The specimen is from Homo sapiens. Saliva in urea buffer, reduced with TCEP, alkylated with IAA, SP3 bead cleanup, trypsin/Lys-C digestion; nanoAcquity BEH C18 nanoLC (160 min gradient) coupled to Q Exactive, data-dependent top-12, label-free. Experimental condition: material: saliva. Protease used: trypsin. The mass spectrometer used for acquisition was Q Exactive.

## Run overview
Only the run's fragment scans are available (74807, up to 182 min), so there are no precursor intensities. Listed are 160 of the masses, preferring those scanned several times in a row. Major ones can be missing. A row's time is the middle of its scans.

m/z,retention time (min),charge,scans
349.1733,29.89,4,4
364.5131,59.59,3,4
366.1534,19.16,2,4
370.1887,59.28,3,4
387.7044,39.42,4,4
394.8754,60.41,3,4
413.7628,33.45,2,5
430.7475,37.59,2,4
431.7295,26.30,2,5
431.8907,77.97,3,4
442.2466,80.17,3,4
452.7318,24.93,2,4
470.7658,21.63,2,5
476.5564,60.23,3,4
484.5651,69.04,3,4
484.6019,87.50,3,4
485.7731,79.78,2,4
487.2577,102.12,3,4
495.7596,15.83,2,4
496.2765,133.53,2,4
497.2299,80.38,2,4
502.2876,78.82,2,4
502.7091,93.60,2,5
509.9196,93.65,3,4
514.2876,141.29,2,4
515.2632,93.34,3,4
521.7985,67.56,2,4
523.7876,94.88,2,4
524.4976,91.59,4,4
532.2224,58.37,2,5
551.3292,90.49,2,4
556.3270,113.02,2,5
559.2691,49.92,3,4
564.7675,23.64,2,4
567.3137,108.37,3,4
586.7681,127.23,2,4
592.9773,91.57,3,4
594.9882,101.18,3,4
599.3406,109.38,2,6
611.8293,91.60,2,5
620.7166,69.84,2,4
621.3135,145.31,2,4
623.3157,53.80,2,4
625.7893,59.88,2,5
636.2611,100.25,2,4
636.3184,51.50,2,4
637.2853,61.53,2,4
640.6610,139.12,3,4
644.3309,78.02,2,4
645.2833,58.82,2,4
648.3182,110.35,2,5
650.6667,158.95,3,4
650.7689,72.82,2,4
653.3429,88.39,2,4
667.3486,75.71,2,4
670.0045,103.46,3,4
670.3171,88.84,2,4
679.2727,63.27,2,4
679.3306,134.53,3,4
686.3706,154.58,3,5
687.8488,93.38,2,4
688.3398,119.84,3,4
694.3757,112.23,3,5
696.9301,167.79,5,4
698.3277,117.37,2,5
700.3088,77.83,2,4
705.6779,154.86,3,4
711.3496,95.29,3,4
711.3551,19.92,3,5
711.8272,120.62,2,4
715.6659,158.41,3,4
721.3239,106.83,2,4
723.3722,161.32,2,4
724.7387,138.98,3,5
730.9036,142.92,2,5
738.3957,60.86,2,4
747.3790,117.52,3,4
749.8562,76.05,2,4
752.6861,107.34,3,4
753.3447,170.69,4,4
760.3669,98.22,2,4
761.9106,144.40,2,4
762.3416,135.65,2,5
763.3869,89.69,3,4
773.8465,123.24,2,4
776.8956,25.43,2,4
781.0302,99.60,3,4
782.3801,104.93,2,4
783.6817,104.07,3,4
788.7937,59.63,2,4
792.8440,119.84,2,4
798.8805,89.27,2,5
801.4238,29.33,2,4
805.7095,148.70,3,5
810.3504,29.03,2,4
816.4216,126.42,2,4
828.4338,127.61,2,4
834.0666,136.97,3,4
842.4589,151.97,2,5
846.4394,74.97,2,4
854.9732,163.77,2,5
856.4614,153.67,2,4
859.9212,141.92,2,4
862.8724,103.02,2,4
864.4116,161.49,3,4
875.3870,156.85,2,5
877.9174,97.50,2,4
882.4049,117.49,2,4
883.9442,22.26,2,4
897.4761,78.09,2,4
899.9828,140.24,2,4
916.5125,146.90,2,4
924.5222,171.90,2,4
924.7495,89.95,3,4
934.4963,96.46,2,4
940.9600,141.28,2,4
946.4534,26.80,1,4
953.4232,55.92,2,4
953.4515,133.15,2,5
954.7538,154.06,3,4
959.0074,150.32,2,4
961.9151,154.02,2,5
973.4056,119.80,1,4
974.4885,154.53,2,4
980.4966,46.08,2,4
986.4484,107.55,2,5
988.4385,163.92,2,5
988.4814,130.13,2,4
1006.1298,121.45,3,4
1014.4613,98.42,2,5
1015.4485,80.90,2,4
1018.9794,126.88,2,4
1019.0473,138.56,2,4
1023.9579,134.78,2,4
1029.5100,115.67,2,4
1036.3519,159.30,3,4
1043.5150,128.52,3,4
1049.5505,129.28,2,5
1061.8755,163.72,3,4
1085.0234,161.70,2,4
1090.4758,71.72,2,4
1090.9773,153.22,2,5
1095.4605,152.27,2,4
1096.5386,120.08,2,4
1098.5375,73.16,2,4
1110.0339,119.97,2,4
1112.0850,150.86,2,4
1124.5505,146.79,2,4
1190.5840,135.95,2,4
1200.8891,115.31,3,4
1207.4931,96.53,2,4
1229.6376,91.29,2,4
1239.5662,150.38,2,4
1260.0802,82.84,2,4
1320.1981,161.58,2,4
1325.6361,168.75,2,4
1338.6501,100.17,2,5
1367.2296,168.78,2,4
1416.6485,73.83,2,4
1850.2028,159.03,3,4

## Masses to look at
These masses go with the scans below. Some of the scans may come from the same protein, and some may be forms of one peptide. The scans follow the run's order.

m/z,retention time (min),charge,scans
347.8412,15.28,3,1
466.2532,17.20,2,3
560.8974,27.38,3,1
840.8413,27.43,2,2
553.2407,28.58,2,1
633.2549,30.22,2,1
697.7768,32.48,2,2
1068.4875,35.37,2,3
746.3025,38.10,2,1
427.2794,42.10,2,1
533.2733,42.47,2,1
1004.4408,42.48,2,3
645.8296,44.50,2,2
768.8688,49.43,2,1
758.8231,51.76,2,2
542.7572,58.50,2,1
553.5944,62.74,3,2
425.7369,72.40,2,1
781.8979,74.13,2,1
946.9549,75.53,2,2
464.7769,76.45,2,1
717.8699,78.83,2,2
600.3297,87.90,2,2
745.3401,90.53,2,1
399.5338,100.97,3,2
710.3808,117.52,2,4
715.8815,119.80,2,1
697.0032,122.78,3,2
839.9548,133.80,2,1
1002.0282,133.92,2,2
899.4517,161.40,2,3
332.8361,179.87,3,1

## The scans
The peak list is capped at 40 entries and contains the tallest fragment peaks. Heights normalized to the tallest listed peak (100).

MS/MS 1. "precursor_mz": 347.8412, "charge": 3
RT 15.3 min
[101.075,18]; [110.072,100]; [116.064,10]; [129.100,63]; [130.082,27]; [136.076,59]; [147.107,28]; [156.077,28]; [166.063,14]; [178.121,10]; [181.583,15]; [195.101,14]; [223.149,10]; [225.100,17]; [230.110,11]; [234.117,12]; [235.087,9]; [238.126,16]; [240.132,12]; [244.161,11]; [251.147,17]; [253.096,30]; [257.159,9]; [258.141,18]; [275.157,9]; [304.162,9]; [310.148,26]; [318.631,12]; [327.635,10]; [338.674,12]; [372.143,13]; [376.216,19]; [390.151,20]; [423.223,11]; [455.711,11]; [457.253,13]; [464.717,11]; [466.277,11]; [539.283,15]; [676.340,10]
Annotated peaks:
304.162  y2
676.340  y5
338.674  y5 2+
464.717  y7 2+
310.148  y7 3+
251.147  b2
455.711  y7-H2O 2+
110.072  Imm-H
Top candidate: LHDWSVER
ID confidence: 90%

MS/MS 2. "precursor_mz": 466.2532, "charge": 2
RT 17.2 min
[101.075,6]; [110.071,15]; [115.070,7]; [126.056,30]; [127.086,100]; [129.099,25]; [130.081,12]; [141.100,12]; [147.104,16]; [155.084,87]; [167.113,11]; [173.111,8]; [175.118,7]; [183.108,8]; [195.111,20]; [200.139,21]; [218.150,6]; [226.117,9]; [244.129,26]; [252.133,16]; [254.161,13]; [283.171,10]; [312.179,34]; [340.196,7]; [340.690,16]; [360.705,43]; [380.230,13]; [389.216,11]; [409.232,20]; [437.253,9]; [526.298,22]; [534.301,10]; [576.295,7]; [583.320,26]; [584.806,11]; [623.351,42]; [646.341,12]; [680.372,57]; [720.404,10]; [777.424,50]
Annotated peaks:
526.298  y6
623.351  y7
312.179  y7 2+
680.372  y8
340.690  y8 2+
777.424  y9
389.216  y9 2+
155.084  b2
252.133  b3
127.086  a2
195.111  internal PP
226.117  internal GPA
Top candidate: GPPGPPGPAGK
ID confidence: 65%
Not ruled out: anything else (confidence 35%)

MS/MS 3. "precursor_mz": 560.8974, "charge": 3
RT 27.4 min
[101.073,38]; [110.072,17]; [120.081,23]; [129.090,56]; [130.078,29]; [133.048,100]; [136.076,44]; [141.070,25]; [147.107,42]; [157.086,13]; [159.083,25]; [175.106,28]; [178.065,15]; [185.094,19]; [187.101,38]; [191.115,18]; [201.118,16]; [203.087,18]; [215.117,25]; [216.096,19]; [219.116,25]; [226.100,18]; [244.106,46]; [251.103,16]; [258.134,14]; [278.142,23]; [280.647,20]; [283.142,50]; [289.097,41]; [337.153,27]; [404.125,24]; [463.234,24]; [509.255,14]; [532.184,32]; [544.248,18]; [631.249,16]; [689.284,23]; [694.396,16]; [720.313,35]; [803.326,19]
Annotated peaks:
463.234  y4
280.647  y5 2+
720.313  y6
404.125  b3
532.184  b4
631.249  b5
216.096  a2
101.073  Imm-Q
Top candidate: DQC[+57.0215]QVDSQC[+57.0215]PGQMK
ID confidence: 90%

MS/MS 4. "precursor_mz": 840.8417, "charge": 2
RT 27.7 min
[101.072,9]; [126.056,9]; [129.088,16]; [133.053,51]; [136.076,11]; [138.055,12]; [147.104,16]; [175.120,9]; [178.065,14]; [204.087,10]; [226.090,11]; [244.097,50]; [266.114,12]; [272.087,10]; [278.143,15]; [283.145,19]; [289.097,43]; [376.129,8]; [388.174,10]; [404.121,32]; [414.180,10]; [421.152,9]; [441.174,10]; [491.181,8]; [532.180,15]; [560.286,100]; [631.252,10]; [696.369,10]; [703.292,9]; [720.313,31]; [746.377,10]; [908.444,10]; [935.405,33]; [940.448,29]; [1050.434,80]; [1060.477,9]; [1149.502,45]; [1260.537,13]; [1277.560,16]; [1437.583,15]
The same neutral mass as scan 3, at another charge and at about the same time. The peaks in common include that scan's b3, b4, b5 and y6.
Annotated peaks:
560.286  y5
720.313  y6
935.405  y8
1050.434  y9
1149.502  y10
1277.560  y11
1437.583  y12
244.097  b2
404.121  b3
532.180  b4
631.252  b5
703.292  y6-NH3
1260.537  y11-NH3
376.129  a3
289.097  internal QC[+57.0215]
414.180  internal PGQM
101.072  Imm-Q
Top candidate: DQC[+57.0215]QVDSQC[+57.0215]PGQMK
ID confidence: 99%

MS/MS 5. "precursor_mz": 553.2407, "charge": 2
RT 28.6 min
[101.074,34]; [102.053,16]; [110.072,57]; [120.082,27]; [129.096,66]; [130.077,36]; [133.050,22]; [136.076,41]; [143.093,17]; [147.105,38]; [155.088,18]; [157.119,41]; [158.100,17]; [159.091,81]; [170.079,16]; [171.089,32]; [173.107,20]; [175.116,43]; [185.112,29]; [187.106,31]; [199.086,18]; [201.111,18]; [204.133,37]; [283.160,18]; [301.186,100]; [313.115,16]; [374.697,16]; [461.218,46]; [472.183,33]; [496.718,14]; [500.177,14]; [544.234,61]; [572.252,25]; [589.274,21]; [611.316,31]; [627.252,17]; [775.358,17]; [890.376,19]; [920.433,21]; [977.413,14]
Annotated peaks:
204.133  y2
301.186  y3
461.218  y4
589.274  y5
775.358  y6
890.376  y7
977.413  y8
187.106  y2-NH3
572.252  y5-NH3
313.115  b3-H2O
500.177  b4-NH3
627.252  b5-H2O
544.234  parent-H2O 2+
159.091  Imm-W
Top candidate: QSDWQC[+57.0215]PGK
ID confidence: 99%

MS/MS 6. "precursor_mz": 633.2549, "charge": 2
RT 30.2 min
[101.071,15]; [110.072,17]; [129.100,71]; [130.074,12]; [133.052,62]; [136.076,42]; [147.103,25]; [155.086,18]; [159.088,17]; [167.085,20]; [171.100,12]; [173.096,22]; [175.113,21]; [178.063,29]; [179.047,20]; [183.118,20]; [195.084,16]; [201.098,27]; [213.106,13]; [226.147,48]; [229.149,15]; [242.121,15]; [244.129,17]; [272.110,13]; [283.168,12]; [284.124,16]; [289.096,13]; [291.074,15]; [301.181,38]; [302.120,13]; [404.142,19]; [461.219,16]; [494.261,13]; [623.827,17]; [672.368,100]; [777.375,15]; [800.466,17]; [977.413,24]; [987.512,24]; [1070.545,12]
Relative to scan 5, this peptide measures about 160.03 Da heavier. The peaks in common include scan 5's y3, y4 and y8.
Annotated peaks:
301.181  y3
461.219  y4
977.413  y8
289.096  b2
101.071  Imm-Q
Top candidate: C[+57.0215]QSDWQC[+57.0215]PGK
ID confidence: 55%
Not ruled out: anything else (confidence 45%)

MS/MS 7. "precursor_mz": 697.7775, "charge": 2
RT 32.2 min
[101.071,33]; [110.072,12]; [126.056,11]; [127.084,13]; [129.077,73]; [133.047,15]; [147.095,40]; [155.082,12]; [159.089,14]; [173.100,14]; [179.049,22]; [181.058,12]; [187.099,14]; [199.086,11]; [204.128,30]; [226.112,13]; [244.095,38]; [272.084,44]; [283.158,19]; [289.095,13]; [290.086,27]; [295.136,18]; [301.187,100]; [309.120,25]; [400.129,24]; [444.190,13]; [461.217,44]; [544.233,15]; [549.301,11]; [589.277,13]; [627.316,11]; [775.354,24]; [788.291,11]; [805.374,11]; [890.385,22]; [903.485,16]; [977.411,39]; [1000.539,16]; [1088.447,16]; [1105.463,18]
Compared with scan 5, the neutral mass is about 289.07 Da heavier. The peaks in common include that scan's y3, y4, y5, y6, y7 and y8.
Annotated peaks:
301.187  y3
461.217  y4
589.277  y5
295.136  y5 2+
775.354  y6
890.385  y7
977.411  y8
1105.463  y9
290.086  b2
444.190  y4-NH3
1088.447  y9-NH3
544.233  y9-H2O 2+
400.129  b3-H2O
155.082  internal PG
289.095  internal C[+57.0215]Q
101.071  Imm-Q
159.089  Imm-W
Top candidate: EC[+57.0215]QSDWQC[+57.0215]PGK
ID confidence: 99%

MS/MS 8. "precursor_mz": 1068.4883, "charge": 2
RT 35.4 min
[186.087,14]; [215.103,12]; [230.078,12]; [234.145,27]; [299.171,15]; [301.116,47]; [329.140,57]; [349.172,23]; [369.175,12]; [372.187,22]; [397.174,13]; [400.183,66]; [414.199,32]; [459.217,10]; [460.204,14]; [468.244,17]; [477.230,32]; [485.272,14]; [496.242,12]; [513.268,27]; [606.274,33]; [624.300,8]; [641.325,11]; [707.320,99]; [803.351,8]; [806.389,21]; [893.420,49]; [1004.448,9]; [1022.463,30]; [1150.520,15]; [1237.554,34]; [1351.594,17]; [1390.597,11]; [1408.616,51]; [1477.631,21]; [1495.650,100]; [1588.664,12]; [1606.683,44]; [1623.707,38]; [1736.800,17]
Annotated peaks:
234.145  y2
349.172  y3
477.230  y4
606.274  y5
707.320  y6
806.389  y7
893.420  y8
1022.463  y9
1150.520  y10
1237.554  y11
1351.594  y12
1408.616  y13
1495.650  y14
1623.707  y15
1736.800  y16
215.103  b2
400.183  b4
513.268  b5
641.325  b6
459.217  y4-H2O
460.204  y4-NH3
1004.448  y9-H2O
1390.597  y13-H2O
1477.631  y14-H2O
1606.683  y15-NH3
803.351  y15-H2O 2+
496.242  b5-NH3
624.300  b6-NH3
372.187  a4
485.272  a5
186.087  internal NA
230.078  internal DN
299.171  internal NAL
301.116  internal DNA
414.199  internal DNAL
Top candidate: VDNALQSGNSQESVTEQDSK
ID confidence: 99%

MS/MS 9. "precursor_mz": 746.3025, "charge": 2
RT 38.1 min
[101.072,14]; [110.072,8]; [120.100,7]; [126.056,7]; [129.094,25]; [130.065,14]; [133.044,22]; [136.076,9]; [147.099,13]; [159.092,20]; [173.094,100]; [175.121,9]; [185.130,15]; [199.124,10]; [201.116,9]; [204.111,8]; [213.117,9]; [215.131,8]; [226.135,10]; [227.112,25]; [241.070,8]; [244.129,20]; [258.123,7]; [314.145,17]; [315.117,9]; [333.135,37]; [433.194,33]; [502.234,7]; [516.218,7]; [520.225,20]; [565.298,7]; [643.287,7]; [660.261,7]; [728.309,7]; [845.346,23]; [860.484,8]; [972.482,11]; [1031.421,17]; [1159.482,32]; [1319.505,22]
Annotated peaks:
173.094  y2
643.287  b5
845.346  b7
1031.421  b8
516.218  b8 2+
1159.482  b9
1319.505  b10
660.261  b10 2+
101.072  Imm-Q
133.044  Imm-C(cam)
159.092  Imm-W
Top candidate: KPEC[+57.0215]QSDWQC[+57.0215]PG
ID confidence: 80%
Not ruled out: anything else (confidence 20%)

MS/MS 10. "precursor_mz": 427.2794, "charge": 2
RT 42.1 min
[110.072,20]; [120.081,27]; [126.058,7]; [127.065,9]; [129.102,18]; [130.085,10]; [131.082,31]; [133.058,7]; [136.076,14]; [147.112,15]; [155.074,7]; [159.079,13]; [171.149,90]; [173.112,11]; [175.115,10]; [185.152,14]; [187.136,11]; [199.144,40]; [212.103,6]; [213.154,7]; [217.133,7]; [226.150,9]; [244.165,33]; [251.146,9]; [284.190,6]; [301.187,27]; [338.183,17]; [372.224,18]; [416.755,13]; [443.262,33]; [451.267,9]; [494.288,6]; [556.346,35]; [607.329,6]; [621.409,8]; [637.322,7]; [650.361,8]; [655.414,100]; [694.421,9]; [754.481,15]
Annotated peaks:
244.165  y2
301.187  y3
372.224  y4
655.414  y7
754.481  y8
199.144  b2
171.149  a2
Top candidate: VVIIGAGKP
ID confidence: 99%

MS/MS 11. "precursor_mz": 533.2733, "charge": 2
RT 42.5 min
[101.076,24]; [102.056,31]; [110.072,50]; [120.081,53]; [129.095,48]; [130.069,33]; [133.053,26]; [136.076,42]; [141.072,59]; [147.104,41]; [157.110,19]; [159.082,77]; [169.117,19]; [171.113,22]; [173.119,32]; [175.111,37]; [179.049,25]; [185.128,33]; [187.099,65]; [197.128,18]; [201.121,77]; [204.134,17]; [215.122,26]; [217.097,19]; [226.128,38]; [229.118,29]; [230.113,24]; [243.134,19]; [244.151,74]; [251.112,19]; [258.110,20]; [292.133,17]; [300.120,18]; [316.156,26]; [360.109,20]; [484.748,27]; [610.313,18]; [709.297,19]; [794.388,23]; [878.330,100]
Annotated peaks:
484.748  y8 2+
709.297  b6
102.056  Imm-E
Top candidate: PPQEPC[+57.0215]IPK
ID confidence: 35%
Not ruled out: anything else (confidence 65%)

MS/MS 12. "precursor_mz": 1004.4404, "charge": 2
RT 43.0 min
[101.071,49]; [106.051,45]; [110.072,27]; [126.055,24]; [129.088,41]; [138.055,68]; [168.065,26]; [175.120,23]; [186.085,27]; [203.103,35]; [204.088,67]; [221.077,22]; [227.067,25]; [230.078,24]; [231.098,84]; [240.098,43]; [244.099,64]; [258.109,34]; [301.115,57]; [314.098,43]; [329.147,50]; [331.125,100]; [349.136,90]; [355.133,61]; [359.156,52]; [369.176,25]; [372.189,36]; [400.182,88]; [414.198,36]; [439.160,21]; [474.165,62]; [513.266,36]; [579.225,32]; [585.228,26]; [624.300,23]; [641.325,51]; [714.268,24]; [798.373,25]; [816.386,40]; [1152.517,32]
Compared with scan 8, the neutral mass is about 128.10 Da lighter. Recurring here: scan 8's b4, b5 and b6. Shifted by that mass: scan 8's y2 to 106.051 (y1 here), y3 to 221.077 (y2 here), y4 to 349.136 (y3 here), y6 to 579.225 (y5 here).
Annotated peaks:
106.051  y1
221.077  y2
349.136  y3
579.225  y5
329.147  b3
400.182  b4
513.266  b5
641.325  b6
331.125  y3-H2O
624.300  b6-NH3
372.189  a4
301.115  internal DNA
359.156  internal TEQ
414.198  internal DNAL
101.071  Imm-Q
Top candidate: VDNALQSGNSQESVTEQDS
ID confidence: 90%

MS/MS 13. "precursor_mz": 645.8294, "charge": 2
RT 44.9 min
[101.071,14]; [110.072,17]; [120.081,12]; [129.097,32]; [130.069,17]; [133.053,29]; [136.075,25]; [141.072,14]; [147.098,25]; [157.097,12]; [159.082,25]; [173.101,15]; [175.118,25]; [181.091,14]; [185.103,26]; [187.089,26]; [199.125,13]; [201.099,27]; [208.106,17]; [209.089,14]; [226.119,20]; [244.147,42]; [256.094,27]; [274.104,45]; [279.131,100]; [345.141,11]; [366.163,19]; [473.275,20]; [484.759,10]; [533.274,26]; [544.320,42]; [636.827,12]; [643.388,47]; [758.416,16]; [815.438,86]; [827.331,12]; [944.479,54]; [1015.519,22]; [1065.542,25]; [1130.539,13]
Annotated peaks: none made
Top candidate: not identified

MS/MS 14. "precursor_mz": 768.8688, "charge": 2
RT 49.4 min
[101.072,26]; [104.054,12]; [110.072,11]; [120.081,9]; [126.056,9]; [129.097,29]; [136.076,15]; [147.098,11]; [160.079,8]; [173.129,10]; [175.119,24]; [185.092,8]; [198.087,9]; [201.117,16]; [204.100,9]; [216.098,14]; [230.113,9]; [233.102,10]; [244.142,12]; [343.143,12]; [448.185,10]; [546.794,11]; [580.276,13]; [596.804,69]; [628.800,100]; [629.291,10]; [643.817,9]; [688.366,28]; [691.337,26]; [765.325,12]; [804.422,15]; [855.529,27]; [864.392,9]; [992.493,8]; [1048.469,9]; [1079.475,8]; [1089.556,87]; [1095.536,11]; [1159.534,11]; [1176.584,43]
Annotated peaks:
175.119  y1
691.337  y7
804.422  y8
992.493  y10
1089.556  y11
1176.584  y12
448.185  b4
580.276  y12-NH3 2+
643.817  y13-H2O 2+
343.143  b3-H2O
101.072  Imm-Q
104.054  Imm-M
Top candidate: MTQSPSTLSASVGDR
ID confidence: 90%

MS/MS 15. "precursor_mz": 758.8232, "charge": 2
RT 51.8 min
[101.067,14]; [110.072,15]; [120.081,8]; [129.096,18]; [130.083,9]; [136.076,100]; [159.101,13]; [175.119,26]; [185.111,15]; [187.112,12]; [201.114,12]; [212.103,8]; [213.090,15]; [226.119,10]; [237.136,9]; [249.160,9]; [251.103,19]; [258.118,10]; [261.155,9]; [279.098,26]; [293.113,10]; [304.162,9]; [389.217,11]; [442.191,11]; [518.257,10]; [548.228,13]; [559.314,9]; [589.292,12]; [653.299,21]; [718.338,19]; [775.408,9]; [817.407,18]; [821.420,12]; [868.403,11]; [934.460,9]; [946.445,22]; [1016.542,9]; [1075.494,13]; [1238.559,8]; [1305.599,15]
Annotated peaks:
261.155  y2
389.217  y4
518.257  y5
589.292  y6
718.338  y7
817.407  y8
946.445  y9
1075.494  y10
1238.559  y11
279.098  b2
251.103  a2
293.113  internal YE
136.076  Imm-Y
Top candidate: YDYEEVEAEGANK
ID confidence: 99%

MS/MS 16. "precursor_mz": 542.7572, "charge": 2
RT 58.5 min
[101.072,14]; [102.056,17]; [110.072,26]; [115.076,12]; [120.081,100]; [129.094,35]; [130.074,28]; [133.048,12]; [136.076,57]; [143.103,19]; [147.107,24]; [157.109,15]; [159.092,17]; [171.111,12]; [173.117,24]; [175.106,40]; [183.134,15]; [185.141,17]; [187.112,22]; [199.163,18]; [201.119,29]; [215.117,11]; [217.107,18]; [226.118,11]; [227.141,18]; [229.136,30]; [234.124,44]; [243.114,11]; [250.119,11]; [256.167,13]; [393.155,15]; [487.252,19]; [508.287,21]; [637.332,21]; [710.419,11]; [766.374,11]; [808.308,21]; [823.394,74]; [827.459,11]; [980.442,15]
Annotated peaks:
508.287  y4
637.332  y5
766.374  y6
823.394  y7
157.109  y1-H2O
234.124  a2
102.056  Imm-E
120.081  Imm-F
136.076  Imm-Y
Top candidate: NFGEEGYIR
ID confidence: 99%

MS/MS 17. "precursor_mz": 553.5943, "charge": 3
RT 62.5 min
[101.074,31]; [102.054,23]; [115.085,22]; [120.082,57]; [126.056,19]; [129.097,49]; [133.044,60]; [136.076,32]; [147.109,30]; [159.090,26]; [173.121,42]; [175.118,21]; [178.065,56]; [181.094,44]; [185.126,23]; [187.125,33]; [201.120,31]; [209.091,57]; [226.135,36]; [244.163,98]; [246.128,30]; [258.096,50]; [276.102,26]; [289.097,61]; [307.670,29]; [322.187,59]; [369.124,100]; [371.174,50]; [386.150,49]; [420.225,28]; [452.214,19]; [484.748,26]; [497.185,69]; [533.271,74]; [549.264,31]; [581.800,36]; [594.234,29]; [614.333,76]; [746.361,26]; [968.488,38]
Annotated peaks:
244.163  y2
614.333  y5
307.670  y5 2+
968.488  y8
484.748  y8 2+
533.271  y9 2+
581.800  y10 2+
209.091  b2
369.124  b3
497.185  b4
594.234  b5
371.174  internal PC[+57.0215]I
386.150  internal PC[+57.0215]Q
420.225  internal QPPP
452.214  internal PPQE
549.264  internal PPPQE
102.054  Imm-E
133.044  Imm-C(cam)
Top candidate: [-17.0265]-QPC[+57.0215]QPPPQEPC[+57.0215]IPK
ID confidence: 99%

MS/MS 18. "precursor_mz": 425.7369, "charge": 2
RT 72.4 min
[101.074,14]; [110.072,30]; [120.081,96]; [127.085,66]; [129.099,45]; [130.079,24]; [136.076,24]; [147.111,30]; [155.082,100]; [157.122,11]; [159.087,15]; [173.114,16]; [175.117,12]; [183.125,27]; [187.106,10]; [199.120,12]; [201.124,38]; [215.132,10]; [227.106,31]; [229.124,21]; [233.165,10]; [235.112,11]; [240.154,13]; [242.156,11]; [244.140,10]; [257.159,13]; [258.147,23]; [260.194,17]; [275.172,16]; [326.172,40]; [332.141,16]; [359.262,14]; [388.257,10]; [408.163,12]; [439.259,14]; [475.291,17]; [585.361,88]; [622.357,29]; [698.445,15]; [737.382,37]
Annotated peaks:
147.111  y1
275.172  y2
388.257  y3
475.291  y4
622.357  y5
737.382  y6
257.159  y2-H2O
258.147  y2-NH3
201.124  a2
120.081  Imm-F
Top candidate: LDFSLQK
ID confidence: 99%

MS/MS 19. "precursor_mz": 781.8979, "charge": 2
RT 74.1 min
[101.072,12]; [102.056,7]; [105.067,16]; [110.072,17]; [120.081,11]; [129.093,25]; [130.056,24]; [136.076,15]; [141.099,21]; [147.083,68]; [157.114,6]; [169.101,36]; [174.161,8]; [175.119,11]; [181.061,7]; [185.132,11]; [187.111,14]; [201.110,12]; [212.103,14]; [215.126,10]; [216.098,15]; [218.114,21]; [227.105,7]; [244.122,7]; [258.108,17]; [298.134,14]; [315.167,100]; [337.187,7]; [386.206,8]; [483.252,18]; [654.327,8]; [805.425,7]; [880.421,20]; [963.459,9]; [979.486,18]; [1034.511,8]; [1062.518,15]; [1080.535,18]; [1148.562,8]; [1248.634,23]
Annotated peaks:
218.114  y2
315.167  y3
386.206  y4
483.252  y5
880.421  b8
979.486  b9
1080.535  b10
1248.634  b12
298.134  y3-NH3
1062.518  b10-H2O
337.187  internal PAPA
654.327  internal PC[+57.0215]PSIV
101.072  Imm-Q
102.056  Imm-E
Top candidate: VPEPC[+57.0215]PSIVTPAPAQ
ID confidence: 90%

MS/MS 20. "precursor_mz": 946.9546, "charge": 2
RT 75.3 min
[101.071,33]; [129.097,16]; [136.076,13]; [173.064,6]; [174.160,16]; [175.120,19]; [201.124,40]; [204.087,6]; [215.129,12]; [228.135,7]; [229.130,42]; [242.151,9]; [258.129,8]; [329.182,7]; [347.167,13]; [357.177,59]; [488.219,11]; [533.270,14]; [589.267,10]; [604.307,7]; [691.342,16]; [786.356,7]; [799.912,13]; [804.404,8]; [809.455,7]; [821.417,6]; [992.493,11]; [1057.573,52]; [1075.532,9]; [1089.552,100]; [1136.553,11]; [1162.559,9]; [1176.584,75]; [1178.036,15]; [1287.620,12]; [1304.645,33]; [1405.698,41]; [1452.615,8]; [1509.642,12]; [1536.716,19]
Compared with scan 14, this peptide measures about 356.17 Da heavier. Shared peaks include scan 14's y1, y7, y10, y11 and y12.
Annotated peaks:
175.120  y1
347.167  y3
533.270  y5
604.307  y6
691.342  y7
992.493  y10
1089.552  y11
1176.584  y12
1304.645  y13
1405.698  y14
1536.716  y15
357.177  b3
488.219  b4
589.267  b5
1287.620  y13-NH3
786.356  b7-H2O
201.124  a2
329.182  a3
242.151  internal IQ
101.071  Imm-Q
Top candidate: DIQMTQSPSTLSASVGDR
ID confidence: 99%

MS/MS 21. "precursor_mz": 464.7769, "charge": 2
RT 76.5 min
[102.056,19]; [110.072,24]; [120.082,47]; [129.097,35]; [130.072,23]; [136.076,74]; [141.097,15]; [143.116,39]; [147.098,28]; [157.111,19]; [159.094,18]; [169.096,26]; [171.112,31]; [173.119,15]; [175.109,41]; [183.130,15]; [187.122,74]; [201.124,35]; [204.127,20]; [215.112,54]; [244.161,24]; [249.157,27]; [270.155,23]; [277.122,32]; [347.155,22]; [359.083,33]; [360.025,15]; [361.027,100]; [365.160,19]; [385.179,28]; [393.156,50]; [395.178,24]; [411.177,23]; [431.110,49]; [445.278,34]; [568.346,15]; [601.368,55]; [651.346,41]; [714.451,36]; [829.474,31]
Annotated peaks:
445.278  y4
601.368  y6
714.451  y7
829.474  y8
Top candidate: VDLGVLGKQ
ID confidence: 80%
Not ruled out: anything else (confidence 20%)

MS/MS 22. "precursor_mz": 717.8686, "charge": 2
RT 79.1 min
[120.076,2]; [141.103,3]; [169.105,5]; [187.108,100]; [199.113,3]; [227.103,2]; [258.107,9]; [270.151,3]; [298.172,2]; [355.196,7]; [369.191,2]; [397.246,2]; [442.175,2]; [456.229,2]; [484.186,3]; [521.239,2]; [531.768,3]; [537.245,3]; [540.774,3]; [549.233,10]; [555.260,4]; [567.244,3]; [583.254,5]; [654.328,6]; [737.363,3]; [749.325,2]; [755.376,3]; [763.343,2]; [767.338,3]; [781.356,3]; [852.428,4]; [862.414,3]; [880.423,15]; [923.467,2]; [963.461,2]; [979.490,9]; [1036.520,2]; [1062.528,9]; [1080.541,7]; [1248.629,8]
Relative to scan 19, the neutral mass is about 128.06 Da lighter. The peaks in common include that scan's b8, b9, b10 and b12. Moved by the same mass: scan 19's y3 to 187.108 (y2 here), y5 to 355.196 (y4 here).
Annotated peaks:
187.108  y2
355.196  y4
583.254  b5
767.338  b7
880.423  b8
979.490  b9
1080.541  b10
1248.629  b12
749.325  b7-H2O
862.414  b8-H2O
1062.528  b10-H2O
298.172  a3
555.260  a5
852.428  a8
227.103  internal PE
397.246  internal PSIV
442.175  internal PC[+57.0215]PS
484.186  internal PEPC[+57.0215]
654.328  internal PC[+57.0215]PSIV
Top candidate: VPEPC[+57.0215]PSIVTPAPA
ID confidence: 90%

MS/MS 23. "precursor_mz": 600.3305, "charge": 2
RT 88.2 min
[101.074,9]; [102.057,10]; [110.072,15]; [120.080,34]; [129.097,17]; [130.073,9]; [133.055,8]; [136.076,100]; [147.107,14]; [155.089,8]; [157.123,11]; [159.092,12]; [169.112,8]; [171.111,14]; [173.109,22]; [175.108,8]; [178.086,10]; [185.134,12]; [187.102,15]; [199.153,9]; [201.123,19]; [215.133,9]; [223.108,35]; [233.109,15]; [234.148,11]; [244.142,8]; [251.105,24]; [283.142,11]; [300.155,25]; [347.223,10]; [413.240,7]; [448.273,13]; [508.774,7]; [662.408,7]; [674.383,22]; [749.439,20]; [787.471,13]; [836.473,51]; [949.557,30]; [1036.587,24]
Annotated peaks:
234.148  y2
347.223  y3
448.273  y4
662.408  y6
749.439  y7
836.473  y8
949.557  y9
1036.587  y10
251.105  b2
223.108  a2
201.123  internal SL
136.076  Imm-Y
Top candidate: YSLSSTLTLSK
ID confidence: 99%

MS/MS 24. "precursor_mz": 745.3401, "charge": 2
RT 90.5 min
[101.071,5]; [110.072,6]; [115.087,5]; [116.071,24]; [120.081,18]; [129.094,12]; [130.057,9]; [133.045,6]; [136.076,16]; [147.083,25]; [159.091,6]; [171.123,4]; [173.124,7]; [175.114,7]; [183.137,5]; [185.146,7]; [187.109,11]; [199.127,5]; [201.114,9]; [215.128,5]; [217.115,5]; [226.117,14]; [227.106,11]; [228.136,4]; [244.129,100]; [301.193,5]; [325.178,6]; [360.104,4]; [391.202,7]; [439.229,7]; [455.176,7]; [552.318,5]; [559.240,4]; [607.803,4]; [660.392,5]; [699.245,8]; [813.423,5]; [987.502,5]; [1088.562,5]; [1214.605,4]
Annotated peaks:
244.129  y2
391.202  y3
226.117  y2-H2O
227.106  y2-NH3
439.229  internal PQVN
552.318  internal PQVNI
101.071  Imm-Q
120.081  Imm-F
Top candidate: EGSC[+57.0215]PQVNINFPQ
ID confidence: 55%
Not ruled out: anything else (confidence 45%)

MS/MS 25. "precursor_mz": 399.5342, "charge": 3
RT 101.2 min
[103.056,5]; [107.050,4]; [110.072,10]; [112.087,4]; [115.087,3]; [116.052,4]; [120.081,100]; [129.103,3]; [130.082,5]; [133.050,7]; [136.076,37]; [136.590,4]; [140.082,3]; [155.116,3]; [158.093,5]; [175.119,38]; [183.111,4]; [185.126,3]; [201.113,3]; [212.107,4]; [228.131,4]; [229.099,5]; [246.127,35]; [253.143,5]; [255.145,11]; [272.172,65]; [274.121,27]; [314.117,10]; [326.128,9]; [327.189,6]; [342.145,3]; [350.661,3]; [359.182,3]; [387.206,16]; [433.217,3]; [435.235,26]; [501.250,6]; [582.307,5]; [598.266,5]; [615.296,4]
Annotated peaks:
175.119  y1
272.172  y2
136.590  y2 2+
435.235  y3
582.307  y4
274.121  b2
387.206  b3
501.250  b4
615.296  b5
158.093  y1-NH3
255.145  y2-NH3
598.266  b5-NH3
246.127  a2
112.087  Imm-R-NH3
120.081  Imm-F
136.076  Imm-Y
Top candidate: C[+57.0215]LLNNFYPR
ID confidence: 99%

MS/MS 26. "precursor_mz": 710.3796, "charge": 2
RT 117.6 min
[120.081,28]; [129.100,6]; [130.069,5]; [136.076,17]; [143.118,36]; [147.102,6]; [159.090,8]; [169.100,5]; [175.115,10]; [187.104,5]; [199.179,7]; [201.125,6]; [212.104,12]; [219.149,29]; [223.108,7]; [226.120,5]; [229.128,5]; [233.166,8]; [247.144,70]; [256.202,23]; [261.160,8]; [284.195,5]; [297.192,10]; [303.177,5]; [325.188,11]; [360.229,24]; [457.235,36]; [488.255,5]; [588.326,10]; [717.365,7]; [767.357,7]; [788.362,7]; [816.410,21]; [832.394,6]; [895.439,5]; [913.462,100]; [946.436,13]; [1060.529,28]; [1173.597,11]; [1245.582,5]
Annotated peaks:
816.410  y7
913.462  y8
457.235  y8 2+
1060.529  y9
247.144  b2
360.229  b3
129.100  y1-H2O
219.149  a2
233.166  internal FI-CO
261.160  internal FI
120.081  Imm-F
Top candidate: VFIFPPSDEQLK
ID confidence: 85%
Not ruled out: anything else (confidence 15%)

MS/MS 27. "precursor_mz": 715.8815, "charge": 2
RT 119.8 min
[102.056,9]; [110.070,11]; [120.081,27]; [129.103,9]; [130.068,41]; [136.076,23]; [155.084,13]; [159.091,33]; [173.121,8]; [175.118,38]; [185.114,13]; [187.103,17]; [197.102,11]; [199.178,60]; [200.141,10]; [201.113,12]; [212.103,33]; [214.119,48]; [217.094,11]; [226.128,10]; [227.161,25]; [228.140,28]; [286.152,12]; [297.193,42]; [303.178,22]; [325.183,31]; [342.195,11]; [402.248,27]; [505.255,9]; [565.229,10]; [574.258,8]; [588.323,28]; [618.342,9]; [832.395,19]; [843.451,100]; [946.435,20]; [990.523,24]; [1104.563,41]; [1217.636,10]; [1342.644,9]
Annotated peaks:
175.118  y1
505.255  y4
618.342  y5
843.451  y7
990.523  y8
1104.563  y9
1217.636  y10
214.119  b2
588.323  b5
120.081  Imm-F
Top candidate: VNINFPQLGLC[+57.0215]R
ID confidence: 99%

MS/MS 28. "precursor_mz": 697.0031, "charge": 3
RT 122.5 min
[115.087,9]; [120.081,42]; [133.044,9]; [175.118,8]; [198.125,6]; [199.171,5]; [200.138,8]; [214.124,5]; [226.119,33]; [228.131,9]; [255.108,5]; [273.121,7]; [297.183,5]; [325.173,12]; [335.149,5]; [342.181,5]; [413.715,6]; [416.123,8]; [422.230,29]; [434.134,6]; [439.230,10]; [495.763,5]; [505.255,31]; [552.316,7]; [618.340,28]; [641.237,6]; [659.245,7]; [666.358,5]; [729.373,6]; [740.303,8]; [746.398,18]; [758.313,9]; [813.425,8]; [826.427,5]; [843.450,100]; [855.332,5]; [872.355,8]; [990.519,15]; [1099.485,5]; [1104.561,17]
Compared with scan 27, this peptide measures about 658.24 Da heavier. The peaks in common include that scan's y1, y4, y5, y7, y8 and y9. Moved by the same mass: that scan's b2 to 872.355 (b8 here).
Annotated peaks:
175.118  y1
335.149  y2
505.255  y4
618.340  y5
746.398  y6
843.450  y7
422.230  y7 2+
990.519  y8
495.763  y8 2+
1104.561  y9
434.134  b4
659.245  b6
758.313  b7
872.355  b8
1099.485  b10
729.373  y6-NH3
826.427  y7-NH3
413.715  y7-NH3 2+
416.123  b4-H2O
641.237  b6-H2O
740.303  b7-H2O
855.332  b8-NH3
198.125  internal PQ-CO
226.119  internal PQ
439.230  internal PQVN
552.316  internal PQVNI
666.358  internal PQVNIN
120.081  Imm-F
133.044  Imm-C(cam)
Top candidate: EGSC[+57.0215]PQVNINFPQLGLC[+57.0215]R
ID confidence: 99%

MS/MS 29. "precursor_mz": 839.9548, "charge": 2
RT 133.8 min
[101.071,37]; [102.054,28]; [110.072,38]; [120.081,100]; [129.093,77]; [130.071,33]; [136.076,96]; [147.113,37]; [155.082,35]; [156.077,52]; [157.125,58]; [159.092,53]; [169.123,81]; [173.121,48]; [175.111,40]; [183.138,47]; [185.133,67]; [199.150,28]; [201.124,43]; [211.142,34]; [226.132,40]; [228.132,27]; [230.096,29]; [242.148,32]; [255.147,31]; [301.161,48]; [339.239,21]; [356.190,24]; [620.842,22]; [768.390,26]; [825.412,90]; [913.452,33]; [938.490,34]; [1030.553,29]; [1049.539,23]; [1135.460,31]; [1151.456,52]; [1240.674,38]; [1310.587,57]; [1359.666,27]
Annotated peaks:
156.077  y1
255.147  y2
356.190  y3
768.390  y7
825.412  y8
938.490  y9
1049.539  y10-NH3
101.071  Imm-Q
110.072  Imm-H
Top candidate: ALLDSLQLGPDSLTVH
ID confidence: 90%

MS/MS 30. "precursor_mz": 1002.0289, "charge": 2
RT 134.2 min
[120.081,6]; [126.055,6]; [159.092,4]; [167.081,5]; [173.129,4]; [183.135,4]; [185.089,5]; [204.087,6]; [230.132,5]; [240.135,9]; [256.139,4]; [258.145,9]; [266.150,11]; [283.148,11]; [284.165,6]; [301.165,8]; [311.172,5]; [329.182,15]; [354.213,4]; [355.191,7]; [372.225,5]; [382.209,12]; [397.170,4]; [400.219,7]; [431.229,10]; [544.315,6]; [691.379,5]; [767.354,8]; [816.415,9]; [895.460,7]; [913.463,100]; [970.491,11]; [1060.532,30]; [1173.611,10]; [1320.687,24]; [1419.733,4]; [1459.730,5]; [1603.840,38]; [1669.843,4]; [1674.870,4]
Against scan 26, this peptide measures about 583.30 Da heavier. The peaks in common include scan 26's y7, y8 and y9.
Annotated peaks:
816.415  y7
913.463  y8
1060.532  y9
1173.611  y10
1320.687  y11
1603.840  y14
1674.870  y15
258.145  b3
329.182  b4
400.219  b5
895.460  y8-H2O
240.135  b3-H2O
311.172  b4-H2O
382.209  b5-H2O
372.225  a5
397.170  internal PPSD
431.229  internal PSVF
544.315  internal PSVFI
691.379  internal PSVFIF
120.081  Imm-F
Top candidate: GTVAAPSVFIFPPSDEQLK
ID confidence: 99%

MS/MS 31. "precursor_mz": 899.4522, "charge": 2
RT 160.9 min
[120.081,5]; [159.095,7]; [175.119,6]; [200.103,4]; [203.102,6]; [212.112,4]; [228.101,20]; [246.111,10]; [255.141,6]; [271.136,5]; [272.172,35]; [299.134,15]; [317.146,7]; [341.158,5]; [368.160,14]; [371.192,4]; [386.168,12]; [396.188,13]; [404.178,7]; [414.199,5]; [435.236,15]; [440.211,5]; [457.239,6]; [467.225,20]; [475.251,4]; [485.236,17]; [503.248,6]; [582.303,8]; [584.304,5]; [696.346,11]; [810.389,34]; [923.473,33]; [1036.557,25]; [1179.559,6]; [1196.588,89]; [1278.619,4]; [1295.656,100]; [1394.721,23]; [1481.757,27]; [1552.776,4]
Compared with scan 25, the neutral mass is about 601.31 Da heavier. Shared peaks include scan 25's y1, y2, y3 and y4.
Annotated peaks:
175.119  y1
272.172  y2
435.236  y3
582.303  y4
696.346  y5
810.389  y6
923.473  y7
1036.557  y8
1196.588  y9
1295.656  y10
1394.721  y11
1481.757  y12
246.111  b3
317.146  b4
404.178  b5
503.248  b6
1179.559  y9-NH3
1278.619  y10-NH3
299.134  b4-H2O
386.168  b5-H2O
485.236  b6-H2O
584.304  b7-H2O
475.251  a6
120.081  Imm-F
Top candidate: SGTASVVC[+57.0215]LLNNFYPR
ID confidence: 99%

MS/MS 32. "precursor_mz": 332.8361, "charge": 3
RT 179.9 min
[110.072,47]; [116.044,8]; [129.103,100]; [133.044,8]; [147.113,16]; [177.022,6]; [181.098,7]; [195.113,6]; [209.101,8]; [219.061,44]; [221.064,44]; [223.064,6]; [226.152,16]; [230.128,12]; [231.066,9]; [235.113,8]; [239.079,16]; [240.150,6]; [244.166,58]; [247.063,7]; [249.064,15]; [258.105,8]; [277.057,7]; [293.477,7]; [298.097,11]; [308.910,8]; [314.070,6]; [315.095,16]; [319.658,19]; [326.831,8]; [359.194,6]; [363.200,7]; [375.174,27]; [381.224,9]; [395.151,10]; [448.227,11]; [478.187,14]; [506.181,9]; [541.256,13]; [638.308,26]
Annotated peaks:
147.113  y1
244.166  y2
381.224  y3
541.256  y4
638.308  y5
319.658  y5 2+
448.227  y7 2+
359.194  b3
129.103  y1-H2O
375.174  y6-H2O 2+
326.831  parent-H2O 3+
395.151  internal PC[+57.0215]H
110.072  Imm-H
133.044  Imm-C(cam)
Top candidate: TKEPC[+57.0215]HPK
ID confidence: 99%

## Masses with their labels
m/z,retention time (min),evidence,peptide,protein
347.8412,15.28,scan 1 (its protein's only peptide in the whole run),LHDWSVER,ANKEF1 (rests on one peptide)
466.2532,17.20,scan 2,GPPGPPGPAGK (uncertain),"COL1A2 (or a close relative), if the peptide is right"
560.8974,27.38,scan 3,DQC[+57.0215]QVDSQC[+57.0215]PGQMK,WFDC2
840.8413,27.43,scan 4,DQC[+57.0215]QVDSQC[+57.0215]PGQMK,WFDC2
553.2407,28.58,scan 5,QSDWQC[+57.0215]PGK,SLPI
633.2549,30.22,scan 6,C[+57.0215]QSDWQC[+57.0215]PGK (uncertain),"SLPI, if the peptide is right"
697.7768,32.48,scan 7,EC[+57.0215]QSDWQC[+57.0215]PGK,SLPI
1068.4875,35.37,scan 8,VDNALQSGNSQESVTEQDSK,Immunoglobulin kappa light chain (P0DOX7) (or a close relative)
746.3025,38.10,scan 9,KPEC[+57.0215]QSDWQC[+57.0215]PG (uncertain),"SLPI, if the peptide is right"
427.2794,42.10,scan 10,VVIIGAGKP,GANAB
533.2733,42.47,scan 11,PPQEPC[+57.0215]IPK (only a guess),"SPRR1B (or a close relative), if the peptide is right"
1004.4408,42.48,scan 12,VDNALQSGNSQESVTEQDS,Immunoglobulin kappa light chain (P0DOX7) (or a close relative)
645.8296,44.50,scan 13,unknown,-
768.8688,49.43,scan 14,MTQSPSTLSASVGDR,Immunoglobulin kappa light chain (P0DOX7) (or a close relative)
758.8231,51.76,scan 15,YDYEEVEAEGANK,PGM1
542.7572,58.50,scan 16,NFGEEGYIR,CTSS
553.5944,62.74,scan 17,[-17.0265]-QPC[+57.0215]QPPPQEPC[+57.0215]IPK,SPRR1B (or a close relative)
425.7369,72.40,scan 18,LDFSLQK,TCP1
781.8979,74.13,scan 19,VPEPC[+57.0215]PSIVTPAPAQ,SPRR1B
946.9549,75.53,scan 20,DIQMTQSPSTLSASVGDR,Immunoglobulin kappa light chain (P0DOX7) (or a close relative)
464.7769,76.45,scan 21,VDLGVLGKQ (uncertain),"PGM1, if the peptide is right"
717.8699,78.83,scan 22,VPEPC[+57.0215]PSIVTPAPA,SPRR1B
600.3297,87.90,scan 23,YSLSSTLTLSK,Immunoglobulin kappa light chain (P0DOX7) (or a close relative)
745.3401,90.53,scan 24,EGSC[+57.0215]PQVNINFPQ (uncertain),"WFDC2, if the peptide is right"
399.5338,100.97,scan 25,C[+57.0215]LLNNFYPR,Immunoglobulin kappa light chain (P0DOX7) (or a close relative)
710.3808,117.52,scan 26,VFIFPPSDEQLK,Immunoglobulin kappa light chain (P0DOX7) (or a close relative)
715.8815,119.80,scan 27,VNINFPQLGLC[+57.0215]R,WFDC2
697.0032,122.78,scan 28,EGSC[+57.0215]PQVNINFPQLGLC[+57.0215]R,WFDC2
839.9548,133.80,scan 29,ALLDSLQLGPDSLTVH,GANAB
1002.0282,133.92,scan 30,GTVAAPSVFIFPPSDEQLK,Immunoglobulin kappa light chain (P0DOX7)
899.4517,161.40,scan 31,SGTASVVC[+57.0215]LLNNFYPR,Immunoglobulin kappa light chain (P0DOX7) (or a close relative)
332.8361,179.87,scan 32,TKEPC[+57.0215]HPK,SPRR1B (or a close relative)

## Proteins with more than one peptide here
- Scans 3, 4, 27 and 28: 3 peptides of WAP four-disulfide core domain protein 2 (WFDC2, Q14508). These scans cover residues 77-108 of its 124 residues. Scan 24 may belong here too.
- Scans 5 and 7: 2 peptides of Antileukoproteinase (SLPI, P03973). These scans cover residues 50-60 of its 132 residues. Scans 6 and 9 may belong here too.
- Scans 8, 12, 14, 20, 23, 25, 26, 30 and 31: 9 peptides of Immunoglobulin kappa light chain (P0DOX7). These scans cover residues 1-18, 108-142, 150-169 and 173-183 of its 214 residues. 8 of the peptides could also come from a close relative.
- Scans 10 and 29: 2 peptides of Neutral alpha-glucosidase AB (GANAB, Q14697). These scans cover residues 62-77 and 892-900 of its 944 residues.
- Scans 17, 19, 22 and 32: 4 peptides of Cornifin-B (SPRR1B, P22528). These scans cover residues 23-44 and 69-83 of its 89 residues. 2 of the peptides could also come from a close relative. Scan 11 may belong here too.